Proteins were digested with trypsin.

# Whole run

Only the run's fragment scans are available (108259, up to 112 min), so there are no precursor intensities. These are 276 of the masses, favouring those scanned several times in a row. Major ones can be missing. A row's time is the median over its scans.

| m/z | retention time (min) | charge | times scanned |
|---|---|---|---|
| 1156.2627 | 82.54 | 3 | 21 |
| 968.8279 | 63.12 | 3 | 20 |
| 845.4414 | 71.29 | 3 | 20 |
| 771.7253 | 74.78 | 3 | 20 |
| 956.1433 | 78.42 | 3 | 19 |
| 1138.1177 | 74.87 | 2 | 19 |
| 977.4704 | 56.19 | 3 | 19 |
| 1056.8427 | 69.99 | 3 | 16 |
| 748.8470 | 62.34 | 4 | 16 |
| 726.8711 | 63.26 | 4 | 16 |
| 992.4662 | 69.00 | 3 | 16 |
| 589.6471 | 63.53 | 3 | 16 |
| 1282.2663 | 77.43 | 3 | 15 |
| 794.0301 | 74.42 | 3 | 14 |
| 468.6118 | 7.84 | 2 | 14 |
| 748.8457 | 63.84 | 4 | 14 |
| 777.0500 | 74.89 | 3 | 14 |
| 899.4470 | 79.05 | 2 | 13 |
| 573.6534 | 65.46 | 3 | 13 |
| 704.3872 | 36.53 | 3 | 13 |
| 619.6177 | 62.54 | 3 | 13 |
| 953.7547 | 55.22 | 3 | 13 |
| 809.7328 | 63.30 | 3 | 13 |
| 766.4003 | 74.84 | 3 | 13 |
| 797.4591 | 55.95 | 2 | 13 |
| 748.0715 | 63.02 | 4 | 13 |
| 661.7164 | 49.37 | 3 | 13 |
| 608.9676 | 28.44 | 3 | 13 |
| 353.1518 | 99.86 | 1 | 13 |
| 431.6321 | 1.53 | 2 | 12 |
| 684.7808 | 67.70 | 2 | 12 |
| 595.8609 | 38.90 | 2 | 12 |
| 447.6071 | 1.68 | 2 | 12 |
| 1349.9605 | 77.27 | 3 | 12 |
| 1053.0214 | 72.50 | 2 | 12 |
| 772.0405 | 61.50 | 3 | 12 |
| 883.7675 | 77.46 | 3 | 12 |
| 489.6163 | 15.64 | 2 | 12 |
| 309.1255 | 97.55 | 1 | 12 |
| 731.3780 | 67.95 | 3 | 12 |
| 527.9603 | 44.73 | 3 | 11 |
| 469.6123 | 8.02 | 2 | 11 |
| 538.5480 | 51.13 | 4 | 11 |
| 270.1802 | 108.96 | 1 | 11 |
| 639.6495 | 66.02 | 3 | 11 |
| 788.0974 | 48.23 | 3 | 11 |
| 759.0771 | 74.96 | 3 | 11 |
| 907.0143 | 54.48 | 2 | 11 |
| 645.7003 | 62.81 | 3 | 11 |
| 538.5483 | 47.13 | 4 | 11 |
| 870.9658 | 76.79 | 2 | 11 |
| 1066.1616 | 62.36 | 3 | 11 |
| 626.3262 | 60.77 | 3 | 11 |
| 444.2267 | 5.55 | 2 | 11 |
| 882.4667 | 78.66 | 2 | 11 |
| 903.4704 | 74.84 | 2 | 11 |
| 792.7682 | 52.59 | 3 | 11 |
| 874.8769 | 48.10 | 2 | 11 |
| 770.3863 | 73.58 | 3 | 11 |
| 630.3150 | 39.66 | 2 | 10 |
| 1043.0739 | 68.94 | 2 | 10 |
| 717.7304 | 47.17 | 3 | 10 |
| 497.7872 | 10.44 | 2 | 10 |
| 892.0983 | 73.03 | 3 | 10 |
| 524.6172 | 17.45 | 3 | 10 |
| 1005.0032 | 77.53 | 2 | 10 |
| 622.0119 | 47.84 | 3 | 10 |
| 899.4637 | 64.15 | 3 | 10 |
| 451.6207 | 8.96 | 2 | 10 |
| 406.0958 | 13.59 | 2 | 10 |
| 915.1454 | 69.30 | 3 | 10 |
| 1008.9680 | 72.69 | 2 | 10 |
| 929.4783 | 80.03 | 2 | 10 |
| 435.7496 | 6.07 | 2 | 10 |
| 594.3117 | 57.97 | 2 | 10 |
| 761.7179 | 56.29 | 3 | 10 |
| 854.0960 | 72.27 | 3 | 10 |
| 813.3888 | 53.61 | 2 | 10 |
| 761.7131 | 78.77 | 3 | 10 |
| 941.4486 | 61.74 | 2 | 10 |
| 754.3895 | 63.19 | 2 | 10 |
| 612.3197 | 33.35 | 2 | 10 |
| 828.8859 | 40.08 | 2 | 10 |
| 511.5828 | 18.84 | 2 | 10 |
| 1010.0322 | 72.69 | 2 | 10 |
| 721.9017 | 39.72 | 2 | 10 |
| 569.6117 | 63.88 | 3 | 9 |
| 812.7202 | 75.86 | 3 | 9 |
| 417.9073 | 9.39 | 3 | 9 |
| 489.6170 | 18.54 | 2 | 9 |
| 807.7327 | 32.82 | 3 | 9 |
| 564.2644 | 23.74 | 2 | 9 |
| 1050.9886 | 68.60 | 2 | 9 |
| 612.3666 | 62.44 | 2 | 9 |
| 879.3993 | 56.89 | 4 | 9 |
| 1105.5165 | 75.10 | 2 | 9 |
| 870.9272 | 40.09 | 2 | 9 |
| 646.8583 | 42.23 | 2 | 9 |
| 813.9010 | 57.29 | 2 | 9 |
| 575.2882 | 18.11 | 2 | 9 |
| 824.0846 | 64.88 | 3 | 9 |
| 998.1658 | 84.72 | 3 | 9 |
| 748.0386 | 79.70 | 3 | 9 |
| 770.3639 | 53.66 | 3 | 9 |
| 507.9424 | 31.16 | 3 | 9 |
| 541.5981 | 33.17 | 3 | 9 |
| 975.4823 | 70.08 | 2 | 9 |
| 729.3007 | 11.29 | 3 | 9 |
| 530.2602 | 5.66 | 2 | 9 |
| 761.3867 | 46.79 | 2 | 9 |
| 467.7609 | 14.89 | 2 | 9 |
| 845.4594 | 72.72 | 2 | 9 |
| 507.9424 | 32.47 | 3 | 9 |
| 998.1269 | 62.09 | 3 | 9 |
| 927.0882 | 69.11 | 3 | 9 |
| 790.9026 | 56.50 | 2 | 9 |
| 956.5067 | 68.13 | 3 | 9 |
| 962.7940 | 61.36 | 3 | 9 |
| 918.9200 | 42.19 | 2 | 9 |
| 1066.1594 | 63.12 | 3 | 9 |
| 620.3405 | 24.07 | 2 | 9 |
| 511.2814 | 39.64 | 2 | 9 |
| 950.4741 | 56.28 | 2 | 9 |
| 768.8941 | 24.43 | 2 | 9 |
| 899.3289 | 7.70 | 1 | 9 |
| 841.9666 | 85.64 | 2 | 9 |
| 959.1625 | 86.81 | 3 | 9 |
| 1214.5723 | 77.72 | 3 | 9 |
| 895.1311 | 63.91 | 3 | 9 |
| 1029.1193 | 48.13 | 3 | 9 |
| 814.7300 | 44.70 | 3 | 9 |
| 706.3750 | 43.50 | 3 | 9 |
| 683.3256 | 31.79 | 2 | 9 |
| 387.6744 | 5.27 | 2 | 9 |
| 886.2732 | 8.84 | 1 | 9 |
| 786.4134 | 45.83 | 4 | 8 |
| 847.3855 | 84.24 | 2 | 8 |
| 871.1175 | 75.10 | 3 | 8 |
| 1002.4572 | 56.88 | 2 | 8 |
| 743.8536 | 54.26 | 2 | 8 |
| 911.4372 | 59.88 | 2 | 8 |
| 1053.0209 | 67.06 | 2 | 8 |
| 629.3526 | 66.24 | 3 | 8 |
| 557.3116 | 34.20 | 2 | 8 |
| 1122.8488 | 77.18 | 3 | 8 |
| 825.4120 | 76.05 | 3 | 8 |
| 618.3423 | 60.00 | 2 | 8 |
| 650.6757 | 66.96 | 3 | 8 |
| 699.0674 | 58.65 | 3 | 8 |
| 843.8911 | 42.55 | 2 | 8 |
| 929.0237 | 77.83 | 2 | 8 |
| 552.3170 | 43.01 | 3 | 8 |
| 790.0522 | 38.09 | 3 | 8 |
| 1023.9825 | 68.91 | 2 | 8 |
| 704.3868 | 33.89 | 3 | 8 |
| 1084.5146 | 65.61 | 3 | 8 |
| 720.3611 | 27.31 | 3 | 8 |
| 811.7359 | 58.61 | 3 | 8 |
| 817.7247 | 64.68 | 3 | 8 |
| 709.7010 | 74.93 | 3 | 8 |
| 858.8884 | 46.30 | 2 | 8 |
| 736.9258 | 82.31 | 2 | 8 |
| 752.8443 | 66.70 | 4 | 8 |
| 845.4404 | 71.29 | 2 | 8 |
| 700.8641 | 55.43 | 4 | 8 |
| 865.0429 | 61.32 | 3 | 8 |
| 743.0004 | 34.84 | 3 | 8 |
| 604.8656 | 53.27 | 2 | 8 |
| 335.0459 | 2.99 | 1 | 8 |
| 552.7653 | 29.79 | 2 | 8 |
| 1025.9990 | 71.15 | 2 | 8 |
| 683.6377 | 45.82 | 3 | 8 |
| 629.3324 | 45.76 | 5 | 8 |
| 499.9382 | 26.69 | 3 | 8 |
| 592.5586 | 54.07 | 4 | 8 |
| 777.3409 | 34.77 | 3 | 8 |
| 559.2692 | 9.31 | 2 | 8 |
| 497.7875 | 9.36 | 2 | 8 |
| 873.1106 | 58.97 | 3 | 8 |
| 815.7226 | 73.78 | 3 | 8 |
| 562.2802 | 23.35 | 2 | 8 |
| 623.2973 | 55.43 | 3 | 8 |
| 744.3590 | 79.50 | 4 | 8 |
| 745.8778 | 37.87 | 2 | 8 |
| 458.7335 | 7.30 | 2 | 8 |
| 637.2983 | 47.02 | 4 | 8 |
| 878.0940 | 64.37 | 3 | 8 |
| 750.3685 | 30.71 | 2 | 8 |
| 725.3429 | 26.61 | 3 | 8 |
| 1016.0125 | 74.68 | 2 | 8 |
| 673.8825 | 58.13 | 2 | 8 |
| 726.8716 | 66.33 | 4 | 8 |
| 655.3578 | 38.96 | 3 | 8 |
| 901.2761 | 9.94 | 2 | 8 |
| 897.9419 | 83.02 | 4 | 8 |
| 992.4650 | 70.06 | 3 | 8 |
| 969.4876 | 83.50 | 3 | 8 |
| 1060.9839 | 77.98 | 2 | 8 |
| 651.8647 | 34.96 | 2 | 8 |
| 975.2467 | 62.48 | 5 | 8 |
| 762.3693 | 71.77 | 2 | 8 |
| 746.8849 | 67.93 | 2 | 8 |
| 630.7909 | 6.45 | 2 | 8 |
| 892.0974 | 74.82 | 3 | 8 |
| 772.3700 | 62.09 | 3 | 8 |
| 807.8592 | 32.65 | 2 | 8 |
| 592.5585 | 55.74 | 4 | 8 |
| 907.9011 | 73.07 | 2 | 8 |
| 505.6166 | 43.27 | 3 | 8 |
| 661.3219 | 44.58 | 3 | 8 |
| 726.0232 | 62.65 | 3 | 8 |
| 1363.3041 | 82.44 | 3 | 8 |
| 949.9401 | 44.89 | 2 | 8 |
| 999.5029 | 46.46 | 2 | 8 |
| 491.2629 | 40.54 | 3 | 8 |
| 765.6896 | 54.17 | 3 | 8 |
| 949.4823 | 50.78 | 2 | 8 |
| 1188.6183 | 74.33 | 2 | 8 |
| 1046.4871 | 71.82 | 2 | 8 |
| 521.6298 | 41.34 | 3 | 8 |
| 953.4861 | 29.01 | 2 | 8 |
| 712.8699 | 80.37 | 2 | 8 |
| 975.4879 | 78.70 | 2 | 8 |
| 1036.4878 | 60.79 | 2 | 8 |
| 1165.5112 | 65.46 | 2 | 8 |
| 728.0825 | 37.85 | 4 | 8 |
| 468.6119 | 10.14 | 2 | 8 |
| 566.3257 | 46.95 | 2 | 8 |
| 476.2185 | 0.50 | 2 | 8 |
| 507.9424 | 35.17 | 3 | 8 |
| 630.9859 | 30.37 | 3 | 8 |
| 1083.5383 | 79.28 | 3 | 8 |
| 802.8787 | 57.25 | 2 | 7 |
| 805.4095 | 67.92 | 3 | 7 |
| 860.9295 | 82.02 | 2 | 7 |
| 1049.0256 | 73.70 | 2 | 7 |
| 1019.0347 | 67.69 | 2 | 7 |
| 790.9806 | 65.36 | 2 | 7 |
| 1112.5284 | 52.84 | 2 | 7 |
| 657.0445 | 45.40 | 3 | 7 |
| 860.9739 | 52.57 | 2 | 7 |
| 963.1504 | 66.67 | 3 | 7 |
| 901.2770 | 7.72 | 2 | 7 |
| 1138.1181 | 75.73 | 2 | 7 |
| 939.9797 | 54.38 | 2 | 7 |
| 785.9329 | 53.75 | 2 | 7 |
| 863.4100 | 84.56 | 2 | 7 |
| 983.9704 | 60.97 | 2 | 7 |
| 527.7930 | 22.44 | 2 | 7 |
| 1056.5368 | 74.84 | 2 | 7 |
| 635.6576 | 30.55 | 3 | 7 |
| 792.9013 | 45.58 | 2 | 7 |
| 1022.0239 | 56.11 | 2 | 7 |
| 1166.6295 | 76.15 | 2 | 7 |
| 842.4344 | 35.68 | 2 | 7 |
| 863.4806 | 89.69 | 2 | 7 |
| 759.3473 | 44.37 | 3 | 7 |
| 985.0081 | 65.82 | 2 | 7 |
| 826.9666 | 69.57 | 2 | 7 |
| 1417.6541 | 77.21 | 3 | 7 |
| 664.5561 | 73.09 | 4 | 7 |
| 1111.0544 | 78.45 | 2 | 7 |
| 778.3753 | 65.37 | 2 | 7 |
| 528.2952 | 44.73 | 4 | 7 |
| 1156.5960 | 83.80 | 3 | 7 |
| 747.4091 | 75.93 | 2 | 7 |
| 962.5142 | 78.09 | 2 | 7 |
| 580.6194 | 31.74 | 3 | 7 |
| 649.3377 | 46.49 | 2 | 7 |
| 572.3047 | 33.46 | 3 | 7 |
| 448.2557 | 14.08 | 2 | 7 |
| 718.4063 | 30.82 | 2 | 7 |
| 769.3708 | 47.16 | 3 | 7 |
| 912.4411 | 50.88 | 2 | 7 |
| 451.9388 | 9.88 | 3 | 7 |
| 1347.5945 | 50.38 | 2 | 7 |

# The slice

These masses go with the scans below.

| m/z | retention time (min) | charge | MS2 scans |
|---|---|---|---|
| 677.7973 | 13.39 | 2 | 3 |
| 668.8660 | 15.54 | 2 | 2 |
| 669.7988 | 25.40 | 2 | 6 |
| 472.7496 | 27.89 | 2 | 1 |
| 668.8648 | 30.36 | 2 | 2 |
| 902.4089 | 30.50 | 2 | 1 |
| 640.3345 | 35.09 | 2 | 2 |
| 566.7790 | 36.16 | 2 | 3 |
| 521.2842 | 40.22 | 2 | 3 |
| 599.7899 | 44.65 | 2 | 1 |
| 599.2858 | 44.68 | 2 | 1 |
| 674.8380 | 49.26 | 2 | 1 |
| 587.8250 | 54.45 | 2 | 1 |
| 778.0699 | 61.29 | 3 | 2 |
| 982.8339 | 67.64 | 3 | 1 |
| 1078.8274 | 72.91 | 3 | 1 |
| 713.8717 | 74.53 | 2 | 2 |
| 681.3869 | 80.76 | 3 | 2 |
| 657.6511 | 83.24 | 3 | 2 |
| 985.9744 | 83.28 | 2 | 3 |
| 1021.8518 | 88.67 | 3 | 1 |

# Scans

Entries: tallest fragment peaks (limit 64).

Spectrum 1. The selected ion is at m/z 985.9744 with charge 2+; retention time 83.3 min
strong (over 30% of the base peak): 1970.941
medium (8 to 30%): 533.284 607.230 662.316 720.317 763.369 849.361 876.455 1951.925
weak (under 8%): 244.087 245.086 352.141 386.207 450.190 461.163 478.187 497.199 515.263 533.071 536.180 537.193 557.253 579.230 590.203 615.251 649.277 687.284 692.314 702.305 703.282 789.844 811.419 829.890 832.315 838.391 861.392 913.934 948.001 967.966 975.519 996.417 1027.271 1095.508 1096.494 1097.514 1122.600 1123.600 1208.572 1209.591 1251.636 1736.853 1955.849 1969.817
Peptide call: YADQEIEFVITEFNPR, firm, 99%
Identified fragments: 386.207 y3, 533.284 y4, 662.316 y5, 763.369 y6, 876.455 y7, 975.519 y8, 1122.600 y9, 1251.636 y10, 811.419 y13++, 1736.853 y14, 478.187 b4, 607.230 b5, 720.317 b6, 849.361 b7, 996.417 b8, 1095.508 b9, 1208.572 b10, 461.163 b4-NH3, 590.203 b5-NH3, 702.305 b6-H2O, 703.282 b6-NH3, 1970.941 prec, 1123.600 y9 isotope

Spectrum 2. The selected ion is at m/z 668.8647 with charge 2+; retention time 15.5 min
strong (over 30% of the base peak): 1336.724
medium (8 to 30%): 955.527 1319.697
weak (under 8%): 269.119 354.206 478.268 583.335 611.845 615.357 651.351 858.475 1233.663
Peptide call: NGPLPDKLQQAR, good, 90%
Identified fragments: 615.357 y5, 858.475 y7, 955.527 y8, 478.268 y8++, 583.335 y10++, 611.845 y11++, 1336.724 prec

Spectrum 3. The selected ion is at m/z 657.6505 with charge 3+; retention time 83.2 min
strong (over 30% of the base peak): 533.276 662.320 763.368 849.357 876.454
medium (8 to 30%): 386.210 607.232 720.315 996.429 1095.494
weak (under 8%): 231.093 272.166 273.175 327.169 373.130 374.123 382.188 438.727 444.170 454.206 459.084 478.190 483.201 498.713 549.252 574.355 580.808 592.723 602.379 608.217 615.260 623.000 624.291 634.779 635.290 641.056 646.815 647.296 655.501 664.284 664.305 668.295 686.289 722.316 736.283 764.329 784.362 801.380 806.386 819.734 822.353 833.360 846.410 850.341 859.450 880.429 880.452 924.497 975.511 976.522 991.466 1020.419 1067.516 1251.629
Same neutral mass as scan 1, in a different charge state and at about the same time. The peaks in common include that scan's b9, y3, y4, y5, y6, y7, y8 and y10.
Peptide call: YADQEIEFVITEFNPR, firm, 99%
Identified fragments: 386.210 y3, 533.276 y4, 662.320 y5, 763.368 y6, 382.188 y6++, 876.454 y7, 438.727 y7++, 975.511 y8, 1251.629 y10, 478.190 b4, 607.232 b5, 720.315 b6, 849.357 b7, 996.429 b8, 1095.494 b9, 373.130 internal DQE, 444.170 internal ADQE

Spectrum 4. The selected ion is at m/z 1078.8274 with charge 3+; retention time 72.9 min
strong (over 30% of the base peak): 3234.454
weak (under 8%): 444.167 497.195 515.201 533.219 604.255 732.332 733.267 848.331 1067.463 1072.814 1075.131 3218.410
Peptide call: SADSTAAEDPTAQFDGLKANEAYEFPMMVK, tentative, 60%; else something unlisted, tentative, 40%
Identified fragments: 533.219 b6, 604.255 b7, 848.331 b9, 444.167 b5-H2O, 515.201 b6-H2O, 1072.814 prec-H2O+++, 3234.454 prec

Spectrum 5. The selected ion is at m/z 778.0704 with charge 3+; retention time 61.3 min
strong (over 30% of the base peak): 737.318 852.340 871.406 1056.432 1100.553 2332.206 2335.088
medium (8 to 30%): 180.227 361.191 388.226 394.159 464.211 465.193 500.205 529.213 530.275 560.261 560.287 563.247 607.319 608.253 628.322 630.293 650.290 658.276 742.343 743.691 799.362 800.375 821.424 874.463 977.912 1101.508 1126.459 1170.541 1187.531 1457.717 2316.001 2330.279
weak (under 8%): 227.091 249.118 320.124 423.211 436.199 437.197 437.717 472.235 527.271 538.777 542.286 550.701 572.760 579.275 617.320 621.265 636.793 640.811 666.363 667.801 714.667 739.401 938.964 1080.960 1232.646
Peptide call: TYEAIIKGENIPEPGIPESFK, good, 90%
Identified fragments: 874.463 y8, 1100.553 y10, 821.424 y15++, 394.159 b3, 465.193 b4, 560.287 b10++, 1232.646 b11, 560.261 b5-H2O, 2332.206 prec
Apparently also in the isolation window: KDDLGVDGAFTSAGFDSSSDWR, 3+, precursor 778.34. Ions: 472.235 b4, 650.290 y5, 737.318 y6, 800.375 b8, 852.340 y7, 871.406 b9, 1056.432 y9

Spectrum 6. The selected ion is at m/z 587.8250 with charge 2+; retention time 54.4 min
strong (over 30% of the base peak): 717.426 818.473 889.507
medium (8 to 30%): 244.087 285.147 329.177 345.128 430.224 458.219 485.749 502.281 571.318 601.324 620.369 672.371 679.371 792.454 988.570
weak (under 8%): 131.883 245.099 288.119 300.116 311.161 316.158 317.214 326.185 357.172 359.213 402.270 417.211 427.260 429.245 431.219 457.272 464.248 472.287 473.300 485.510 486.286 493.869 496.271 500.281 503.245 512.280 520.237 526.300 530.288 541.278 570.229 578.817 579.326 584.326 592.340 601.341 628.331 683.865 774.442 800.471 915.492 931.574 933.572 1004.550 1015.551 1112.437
Peptide call: DAGITPFALAAK, firm, 99%
Identified fragments: 402.270 y4, 473.300 y5, 620.369 y6, 717.426 y7, 359.213 y7++, 818.473 y8, 988.570 y10, 244.087 b3, 357.172 b4, 458.219 b5, 800.471 y8-H2O, 457.272 y9-H2O++, 486.286 y10-NH3++, 329.177 a4, 430.224 a5, 578.817 prec-H2O++, 417.211 internal TPFA, 429.245 internal PFAL, 500.281 internal PFALA, 571.318 internal PFALAA

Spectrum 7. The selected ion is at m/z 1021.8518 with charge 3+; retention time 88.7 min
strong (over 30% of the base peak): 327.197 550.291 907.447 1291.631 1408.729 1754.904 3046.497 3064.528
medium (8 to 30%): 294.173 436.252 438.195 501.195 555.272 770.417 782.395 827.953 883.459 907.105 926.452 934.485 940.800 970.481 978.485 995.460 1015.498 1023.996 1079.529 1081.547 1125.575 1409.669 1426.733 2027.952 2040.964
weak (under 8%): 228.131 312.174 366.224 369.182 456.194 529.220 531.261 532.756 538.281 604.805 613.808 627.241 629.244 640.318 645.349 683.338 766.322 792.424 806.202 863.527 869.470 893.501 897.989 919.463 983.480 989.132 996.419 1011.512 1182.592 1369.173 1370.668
Peptide call: VQVPDGSVTELTTVLNTETTADEINAAFK, firm, 99%
Identified fragments: 436.252 y4, 550.291 y5, 792.424 y7, 907.447 y8, 978.485 y9, 1079.529 y10, 919.463 y17++, 1369.173 y26++, 228.131 b2, 327.197 b3, 683.338 b7, 782.395 b8, 883.459 b9, 1125.575 b11, 1426.733 b14, 1754.904 b17, 531.261 y10-H2O++, 1291.631 y12-H2O, 1182.592 y22-NH3++, 1409.669 y27-H2O++, 995.460 b10-NH3, 1408.729 b14-H2O

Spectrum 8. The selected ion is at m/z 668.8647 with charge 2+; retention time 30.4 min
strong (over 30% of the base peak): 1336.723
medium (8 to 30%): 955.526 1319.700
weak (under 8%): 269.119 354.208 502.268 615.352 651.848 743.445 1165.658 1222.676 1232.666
Peptide call: NGPLPDKLQQAR, firm, 99%
Identified fragments: 502.268 y4, 615.352 y5, 743.445 y6, 955.526 y8, 1165.658 y10, 1222.676 y11, 269.119 b3, 1336.723 prec

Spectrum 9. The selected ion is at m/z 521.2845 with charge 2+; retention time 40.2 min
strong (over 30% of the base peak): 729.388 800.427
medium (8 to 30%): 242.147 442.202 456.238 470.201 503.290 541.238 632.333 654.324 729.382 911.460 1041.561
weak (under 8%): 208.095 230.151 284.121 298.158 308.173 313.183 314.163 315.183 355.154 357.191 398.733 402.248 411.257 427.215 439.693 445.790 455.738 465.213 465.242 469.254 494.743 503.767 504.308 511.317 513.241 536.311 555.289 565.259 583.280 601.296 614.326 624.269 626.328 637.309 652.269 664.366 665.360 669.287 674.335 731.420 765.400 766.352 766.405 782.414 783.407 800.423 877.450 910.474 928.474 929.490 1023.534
Peptide call: IQAPEGWLK, firm, 99%
Identified fragments: 503.290 y4, 632.333 y5, 729.388 y6, 800.427 y7, 928.474 y8, 242.147 b2, 313.183 b3, 614.326 y5-H2O, 782.414 y7-H2O, 783.407 y7-NH3, 910.474 y8-H2O, 911.460 y8-NH3, 455.738 y8-H2O++, 456.238 y8-NH3++, 877.450 b8-H2O, 1041.561 prec, 284.121 internal PEG, 470.201 internal PEGW, 583.280 internal PEGWL

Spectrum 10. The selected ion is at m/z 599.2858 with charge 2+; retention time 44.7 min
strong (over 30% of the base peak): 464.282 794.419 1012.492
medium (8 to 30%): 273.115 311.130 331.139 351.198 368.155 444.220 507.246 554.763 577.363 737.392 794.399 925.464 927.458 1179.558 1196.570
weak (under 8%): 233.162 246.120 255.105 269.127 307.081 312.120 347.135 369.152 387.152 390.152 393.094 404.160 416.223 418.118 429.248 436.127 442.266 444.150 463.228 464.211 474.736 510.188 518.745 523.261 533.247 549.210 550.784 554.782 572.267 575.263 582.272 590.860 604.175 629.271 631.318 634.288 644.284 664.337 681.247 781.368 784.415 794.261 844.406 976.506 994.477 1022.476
Peptide call: ANSMGC[Carbamidomethyl]ILFGK, firm, 99%
Identified fragments: 351.198 y3, 464.282 y4, 577.363 y5, 737.392 y6, 794.419 y7, 925.464 y8, 463.228 y8++, 1012.492 y9, 273.115 b3, 404.160 b4, 994.477 y9-H2O, 554.763 y10-H2O++, 255.105 b3-H2O, 444.150 b5-NH3, 604.175 b6-NH3, 331.139 internal GC[Carbamidomethyl]I, 436.127 internal SMGC[Carbamidomethyl], 444.220 internal GC[Carbamidomethyl]IL

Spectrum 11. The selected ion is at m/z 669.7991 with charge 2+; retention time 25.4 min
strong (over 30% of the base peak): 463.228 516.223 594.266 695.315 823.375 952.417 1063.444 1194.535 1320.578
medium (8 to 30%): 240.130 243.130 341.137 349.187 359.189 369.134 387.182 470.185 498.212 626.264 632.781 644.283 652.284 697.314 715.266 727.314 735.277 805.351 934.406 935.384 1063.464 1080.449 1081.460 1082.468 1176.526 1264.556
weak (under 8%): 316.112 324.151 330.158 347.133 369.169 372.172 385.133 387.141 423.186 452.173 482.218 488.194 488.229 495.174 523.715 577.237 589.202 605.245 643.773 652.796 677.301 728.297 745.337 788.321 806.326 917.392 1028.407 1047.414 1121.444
Peptide call: GSLEEQTMNMAK, firm, 99%
Identified fragments: 349.187 y3, 463.228 y4, 594.266 y5, 695.315 y6, 823.375 y7, 952.417 y8, 1081.460 y9, 1194.535 y10, 387.182 b4, 516.223 b5, 644.283 b6, 745.337 b7, 1121.444 b10, 577.237 y5-NH3, 677.301 y6-H2O, 805.351 y7-H2O, 934.406 y8-H2O, 935.384 y8-NH3, 1063.464 y9-H2O, 1176.526 y10-H2O, 1264.556 y11-NH3, 632.781 y11-NH3++, 240.130 b3-H2O, 369.169 b4-H2O, 498.212 b5-H2O, 626.264 b6-H2O, 727.314 b7-H2O, 728.297 b7-NH3, 359.189 a4, 488.229 a5, 243.130 internal LE, 347.133 internal TMN, 372.172 internal LEE, 488.194 internal EEQT, 1082.468 y9 isotope

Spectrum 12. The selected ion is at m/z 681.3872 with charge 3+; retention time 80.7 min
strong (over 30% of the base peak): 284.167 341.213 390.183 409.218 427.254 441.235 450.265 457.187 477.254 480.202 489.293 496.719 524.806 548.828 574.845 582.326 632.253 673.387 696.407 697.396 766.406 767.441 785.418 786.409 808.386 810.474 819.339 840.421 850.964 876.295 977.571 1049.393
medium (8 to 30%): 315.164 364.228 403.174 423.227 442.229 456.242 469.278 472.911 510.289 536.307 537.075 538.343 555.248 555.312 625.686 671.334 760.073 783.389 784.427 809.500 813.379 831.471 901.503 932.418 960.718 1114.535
Peptide call: LGIGDVTQPLAPAIIDALHK, good, 90%
Identified fragments: 284.167 y2, 696.407 y6, 809.500 y7, 977.571 y9, 489.293 y9++, 524.806 y10++, 341.213 b4, 456.242 b5, 555.312 b6, 784.427 b8, 766.406 b8-H2O, 450.265 internal PLAPA, 510.289 internal PAIID

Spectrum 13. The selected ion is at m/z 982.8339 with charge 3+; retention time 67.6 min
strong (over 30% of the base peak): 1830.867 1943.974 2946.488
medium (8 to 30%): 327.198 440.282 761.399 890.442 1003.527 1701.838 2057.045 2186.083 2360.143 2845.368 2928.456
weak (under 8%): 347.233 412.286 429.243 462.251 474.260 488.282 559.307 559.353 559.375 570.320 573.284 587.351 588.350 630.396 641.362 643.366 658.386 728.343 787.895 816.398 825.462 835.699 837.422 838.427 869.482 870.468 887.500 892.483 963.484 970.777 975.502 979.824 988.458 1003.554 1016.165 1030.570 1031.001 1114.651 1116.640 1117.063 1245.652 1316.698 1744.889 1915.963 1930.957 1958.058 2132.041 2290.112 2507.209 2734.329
Peptide call: IVNLFAGTAEDAQKDGAEIIEPTTDTVK, firm, 99%
Identified fragments: 347.233 y3, 462.251 y4, 761.399 y7, 890.442 y8, 1003.527 y9, 1245.652 y11, 1316.698 y12, 1744.889 y16, 1930.957 y18, 2360.143 y23, 2507.209 y24, 2734.329 y26, 327.198 b3, 440.282 b4, 587.351 b5, 658.386 b6, 887.500 b9, 1701.838 b17, 1830.867 b18, 1943.974 b19, 2057.045 b20, 2186.083 b21, 570.320 b5-NH3, 641.362 b6-NH3, 869.482 b9-H2O, 870.468 b9-NH3, 963.484 b19-H2O++, 630.396 a6, 1915.963 a19, 2946.488 prec

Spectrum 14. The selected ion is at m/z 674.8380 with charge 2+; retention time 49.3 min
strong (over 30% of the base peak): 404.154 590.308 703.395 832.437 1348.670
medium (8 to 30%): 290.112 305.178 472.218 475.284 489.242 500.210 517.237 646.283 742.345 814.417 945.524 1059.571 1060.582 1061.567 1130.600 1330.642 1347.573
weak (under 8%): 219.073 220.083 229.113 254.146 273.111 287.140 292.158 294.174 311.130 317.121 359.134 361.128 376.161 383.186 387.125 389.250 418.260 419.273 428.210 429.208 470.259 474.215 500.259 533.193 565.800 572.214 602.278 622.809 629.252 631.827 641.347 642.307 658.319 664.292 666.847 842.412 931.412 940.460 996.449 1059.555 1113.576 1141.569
Peptide call: SMANIELDGLTGK, firm, 99%
Identified fragments: 305.178 y3, 418.260 y4, 475.284 y5, 590.308 y6, 703.395 y7, 832.437 y8, 945.524 y9, 1059.571 y10, 1130.600 y11, 565.800 y11++, 290.112 b3, 404.154 b4, 517.237 b5, 646.283 b6, 931.412 b9, 814.417 y8-H2O, 1113.576 y11-NH3, 622.809 y12-NH3++, 387.125 b4-NH3, 500.210 b5-NH3, 629.252 b6-NH3, 742.345 b7-NH3, 376.161 a4, 489.242 a5, 1348.670 prec, 428.210 internal ANIE, 470.259 internal NIEL, 1060.582 y10 isotope

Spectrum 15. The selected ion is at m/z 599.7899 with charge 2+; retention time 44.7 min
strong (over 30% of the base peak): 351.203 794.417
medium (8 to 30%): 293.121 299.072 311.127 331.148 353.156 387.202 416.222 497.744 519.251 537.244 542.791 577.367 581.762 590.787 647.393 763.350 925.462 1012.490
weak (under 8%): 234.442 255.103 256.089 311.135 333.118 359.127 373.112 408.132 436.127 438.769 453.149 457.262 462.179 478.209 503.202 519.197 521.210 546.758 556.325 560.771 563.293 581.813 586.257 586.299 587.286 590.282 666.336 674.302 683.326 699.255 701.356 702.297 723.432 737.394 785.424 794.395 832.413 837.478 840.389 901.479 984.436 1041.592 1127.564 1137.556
Peptide call: ANSMGC[Carbamidomethyl]ILFGK picked at isotope +1, firm, 98%
Identified fragments: 351.203 y3, 577.367 y5, 737.394 y6, 794.417 y7, 925.462 y8, 1012.490 y9, 497.744 y9-H2O++, 255.103 b3-H2O, 256.089 b3-NH3, 590.282 prec-H2O++, 333.118 internal NSM, 387.202 internal C[Carbamidomethyl]IL, 436.127 internal SMGC[Carbamidomethyl], 462.179 internal MGC[Carbamidomethyl]I, 590.787 prec-H2O++ isotope

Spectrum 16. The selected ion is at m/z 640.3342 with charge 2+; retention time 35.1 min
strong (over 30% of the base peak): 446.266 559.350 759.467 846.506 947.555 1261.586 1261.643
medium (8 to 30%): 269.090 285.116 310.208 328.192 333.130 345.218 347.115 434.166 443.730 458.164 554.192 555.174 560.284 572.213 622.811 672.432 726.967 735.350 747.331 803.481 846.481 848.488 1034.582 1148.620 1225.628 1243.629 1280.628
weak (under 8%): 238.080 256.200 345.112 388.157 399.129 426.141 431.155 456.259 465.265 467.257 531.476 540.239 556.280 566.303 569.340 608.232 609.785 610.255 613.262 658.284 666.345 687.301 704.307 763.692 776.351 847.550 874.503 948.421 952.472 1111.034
Peptide call: MNSTSSIITIGR, firm, 99%
Identified fragments: 345.218 y3, 446.266 y4, 559.350 y5, 672.432 y6, 759.467 y7, 846.506 y8, 947.555 y9, 1034.582 y10, 1148.620 y11, 434.166 b4, 608.232 b6, 328.192 y3-NH3, 465.265 y9-H2O++, 566.303 y11-NH3++

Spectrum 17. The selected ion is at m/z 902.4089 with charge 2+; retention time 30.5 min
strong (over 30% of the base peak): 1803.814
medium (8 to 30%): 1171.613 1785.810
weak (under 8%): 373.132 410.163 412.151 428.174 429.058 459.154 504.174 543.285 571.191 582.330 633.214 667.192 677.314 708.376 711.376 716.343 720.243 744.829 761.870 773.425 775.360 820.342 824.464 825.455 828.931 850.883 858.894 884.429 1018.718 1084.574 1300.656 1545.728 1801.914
Peptide call: EENMESPYLEGQLHK, firm, 99%
Identified fragments: 582.330 y5, 711.376 y6, 824.464 y7, 1084.574 y9, 1171.613 y10, 1300.656 y11, 716.343 y12++, 1545.728 y13, 373.132 b3, 504.174 b4, 633.214 b5, 720.243 b6, 820.342 b14-H2O++, 1803.814 prec

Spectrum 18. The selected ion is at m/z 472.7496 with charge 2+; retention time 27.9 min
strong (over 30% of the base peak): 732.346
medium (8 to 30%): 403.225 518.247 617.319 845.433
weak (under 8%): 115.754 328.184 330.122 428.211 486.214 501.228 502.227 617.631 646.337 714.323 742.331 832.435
Peptide call: VIDVDLDR, tentative, 45%; else VLDVDLDR, tentative, 45%
Identified fragments under the best match: 403.225 y3, 518.247 y4, 617.319 y5, 732.346 y6, 845.433 y7, 328.184 b3, 501.228 y4-NH3, 714.323 y6-H2O

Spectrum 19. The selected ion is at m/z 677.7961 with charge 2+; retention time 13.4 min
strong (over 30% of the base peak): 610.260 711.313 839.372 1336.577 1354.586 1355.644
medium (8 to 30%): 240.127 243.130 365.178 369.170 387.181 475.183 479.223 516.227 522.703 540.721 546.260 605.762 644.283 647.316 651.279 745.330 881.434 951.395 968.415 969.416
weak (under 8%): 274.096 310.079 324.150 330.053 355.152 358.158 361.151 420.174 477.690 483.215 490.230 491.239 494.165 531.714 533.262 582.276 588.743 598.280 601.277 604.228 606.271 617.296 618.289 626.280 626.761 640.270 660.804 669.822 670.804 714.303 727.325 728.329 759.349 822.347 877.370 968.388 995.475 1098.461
Against scan 11, the neutral mass is about 15.99 Da heavier. The peaks in common include scan 11's b4, b5, b6 and b7. Moved by the same mass: scan 11's y3 to 365.178, y4 to 479.223, y5 to 610.260, y6 to 711.313, y7 to 839.372.
Peptide call: GSLEEQTMNM[Oxidation]AK, good, 90%
Identified fragments: 365.178 y3, 479.223 y4, 610.260 y5, 711.313 y6, 839.372 y7, 968.415 y8, 605.762 y10++, 387.181 b4, 516.227 b5, 644.283 b6, 745.330 b7, 647.316 y6-CH4SO, 822.347 y7-NH3, 951.395 y8-NH3, 540.721 y9-NH3++, 640.270 y11-H2O++, 240.127 b3-H2O, 369.170 b4-H2O, 626.280 b6-H2O, 727.325 b7-H2O, 1354.586 prec, 361.151 internal QTM

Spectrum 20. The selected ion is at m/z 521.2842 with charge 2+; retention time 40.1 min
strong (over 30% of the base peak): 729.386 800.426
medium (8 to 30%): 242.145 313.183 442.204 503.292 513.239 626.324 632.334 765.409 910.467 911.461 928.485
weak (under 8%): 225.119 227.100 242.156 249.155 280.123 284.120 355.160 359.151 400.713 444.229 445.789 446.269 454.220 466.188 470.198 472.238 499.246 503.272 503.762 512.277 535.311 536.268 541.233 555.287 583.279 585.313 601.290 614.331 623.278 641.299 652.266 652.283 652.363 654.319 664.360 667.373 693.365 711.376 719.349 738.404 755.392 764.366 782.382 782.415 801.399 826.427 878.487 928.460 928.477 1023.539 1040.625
The same precursor as scan 9 and at about the same time. The peaks in common include scan 9's b2, b3, y4, y5, y6, y7 and y8.
Peptide call: IQAPEGWLK, firm, 99%
Identified fragments: 446.269 y3, 503.292 y4, 632.334 y5, 729.386 y6, 800.426 y7, 400.713 y7++, 928.485 y8, 242.145 b2, 313.183 b3, 782.382 b7, 614.331 y5-H2O, 711.376 y6-H2O, 782.415 y7-H2O, 910.467 y8-H2O, 911.461 y8-NH3, 225.119 b2-NH3, 764.366 b7-H2O, 512.277 prec-H2O++, 227.100 internal PE, 284.120 internal PEG, 355.160 internal APEG, 470.198 internal PEGW, 583.279 internal PEGWL

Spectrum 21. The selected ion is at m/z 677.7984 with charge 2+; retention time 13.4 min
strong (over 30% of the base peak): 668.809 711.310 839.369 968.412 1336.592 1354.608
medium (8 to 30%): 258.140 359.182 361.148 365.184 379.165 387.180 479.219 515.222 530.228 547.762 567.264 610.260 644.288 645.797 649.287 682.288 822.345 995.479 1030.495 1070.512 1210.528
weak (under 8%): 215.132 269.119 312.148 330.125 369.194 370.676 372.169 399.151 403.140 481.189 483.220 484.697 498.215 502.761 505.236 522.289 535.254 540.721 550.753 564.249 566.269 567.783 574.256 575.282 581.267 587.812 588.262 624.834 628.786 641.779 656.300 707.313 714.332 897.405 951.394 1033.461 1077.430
The same precursor as scan 19 and at about the same time. Shared peaks include that scan's b4, b6, y3, y4, y5, y6, y7 and y8.
Peptide call: GSLEEQTMNM[Oxidation]AK, firm, 98%
Identified fragments: 365.184 y3, 479.219 y4, 610.260 y5, 711.310 y6, 839.369 y7, 968.412 y8, 1210.528 y10, 649.287 y11++, 258.140 b3, 387.180 b4, 644.288 b6, 822.345 y7-NH3, 951.394 y8-NH3, 540.721 y9-NH3++, 498.215 b5-H2O, 645.797 prec-CH4SO++, 668.809 prec-H2O++, 361.148 internal QTM

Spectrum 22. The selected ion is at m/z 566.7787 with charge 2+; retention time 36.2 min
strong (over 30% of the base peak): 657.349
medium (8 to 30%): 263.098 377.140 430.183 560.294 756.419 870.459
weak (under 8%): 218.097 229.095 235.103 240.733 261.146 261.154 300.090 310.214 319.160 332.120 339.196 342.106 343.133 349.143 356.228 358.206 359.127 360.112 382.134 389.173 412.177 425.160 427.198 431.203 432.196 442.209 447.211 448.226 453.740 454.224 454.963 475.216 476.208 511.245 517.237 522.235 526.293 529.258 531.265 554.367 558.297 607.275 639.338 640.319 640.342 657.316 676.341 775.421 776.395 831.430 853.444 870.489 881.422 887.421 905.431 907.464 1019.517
Peptide call: DFNVPLQDGK, firm, 99%
Identified fragments: 319.160 y3, 447.211 y4, 560.294 y5, 657.349 y6, 756.419 y7, 870.459 y8, 263.098 b2, 377.140 b3, 476.208 b4, 430.183 y4-NH3, 639.338 y6-H2O, 640.319 y6-NH3, 853.444 y8-NH3, 359.127 b3-H2O, 360.112 b3-NH3, 235.103 a2, 349.143 a3, 339.196 internal PLQ, 454.224 internal PLQD, 511.245 internal PLQDG

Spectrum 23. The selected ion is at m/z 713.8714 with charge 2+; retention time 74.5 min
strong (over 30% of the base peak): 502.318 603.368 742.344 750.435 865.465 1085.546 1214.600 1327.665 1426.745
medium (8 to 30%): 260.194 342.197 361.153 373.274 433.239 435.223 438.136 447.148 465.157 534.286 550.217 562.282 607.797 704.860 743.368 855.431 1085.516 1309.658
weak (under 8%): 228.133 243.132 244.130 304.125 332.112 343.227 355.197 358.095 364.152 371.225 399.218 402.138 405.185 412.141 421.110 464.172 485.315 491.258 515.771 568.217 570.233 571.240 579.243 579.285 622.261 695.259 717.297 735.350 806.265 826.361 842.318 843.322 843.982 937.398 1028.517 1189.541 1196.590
Peptide call: VLEGYDFTELLK, firm, 99%
Identified fragments: 260.194 y2, 373.274 y3, 502.318 y4, 603.368 y5, 750.435 y6, 865.465 y7, 433.239 y7++, 1028.517 y8, 1085.546 y9, 1214.600 y10, 607.797 y10++, 1327.665 y11, 342.197 b3, 399.218 b4, 562.282 b5, 1196.590 y10-H2O, 1309.658 y11-H2O, 371.225 a4, 534.286 a5, 704.860 prec-H2O++, 243.132 internal LE, 465.157 internal EGYD

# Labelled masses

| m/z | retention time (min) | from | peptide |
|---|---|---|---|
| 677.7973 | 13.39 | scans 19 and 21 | GSLEEQTMNM[Oxidation]AK |
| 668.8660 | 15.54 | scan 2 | NGPLPDKLQQAR |
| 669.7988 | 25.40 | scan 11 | GSLEEQTMNMAK |
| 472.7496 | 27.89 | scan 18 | VIDVDLDR (I or L uncertain) |
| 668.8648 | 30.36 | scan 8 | NGPLPDKLQQAR |
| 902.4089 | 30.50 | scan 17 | EENMESPYLEGQLHK |
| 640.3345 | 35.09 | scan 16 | MNSTSSIITIGR |
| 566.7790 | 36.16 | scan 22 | DFNVPLQDGK |
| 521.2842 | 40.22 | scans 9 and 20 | IQAPEGWLK |
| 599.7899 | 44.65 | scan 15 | ANSMGC[Carbamidomethyl]ILFGK picked at isotope +1 |
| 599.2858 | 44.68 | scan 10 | ANSMGC[Carbamidomethyl]ILFGK |
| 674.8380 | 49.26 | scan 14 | SMANIELDGLTGK |
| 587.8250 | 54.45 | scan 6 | DAGITPFALAAK |
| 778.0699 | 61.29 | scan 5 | TYEAIIKGENIPEPGIPESFK |
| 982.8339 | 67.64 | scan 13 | IVNLFAGTAEDAQKDGAEIIEPTTDTVK |
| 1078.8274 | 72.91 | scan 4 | SADSTAAEDPTAQFDGLKANEAYEFPMMVK (uncertain) |
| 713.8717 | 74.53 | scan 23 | VLEGYDFTELLK |
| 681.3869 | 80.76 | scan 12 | LGIGDVTQPLAPAIIDALHK |
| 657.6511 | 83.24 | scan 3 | YADQEIEFVITEFNPR |
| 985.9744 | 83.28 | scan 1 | YADQEIEFVITEFNPR |
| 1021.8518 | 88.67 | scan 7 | VQVPDGSVTELTTVLNTETTADEINAAFK |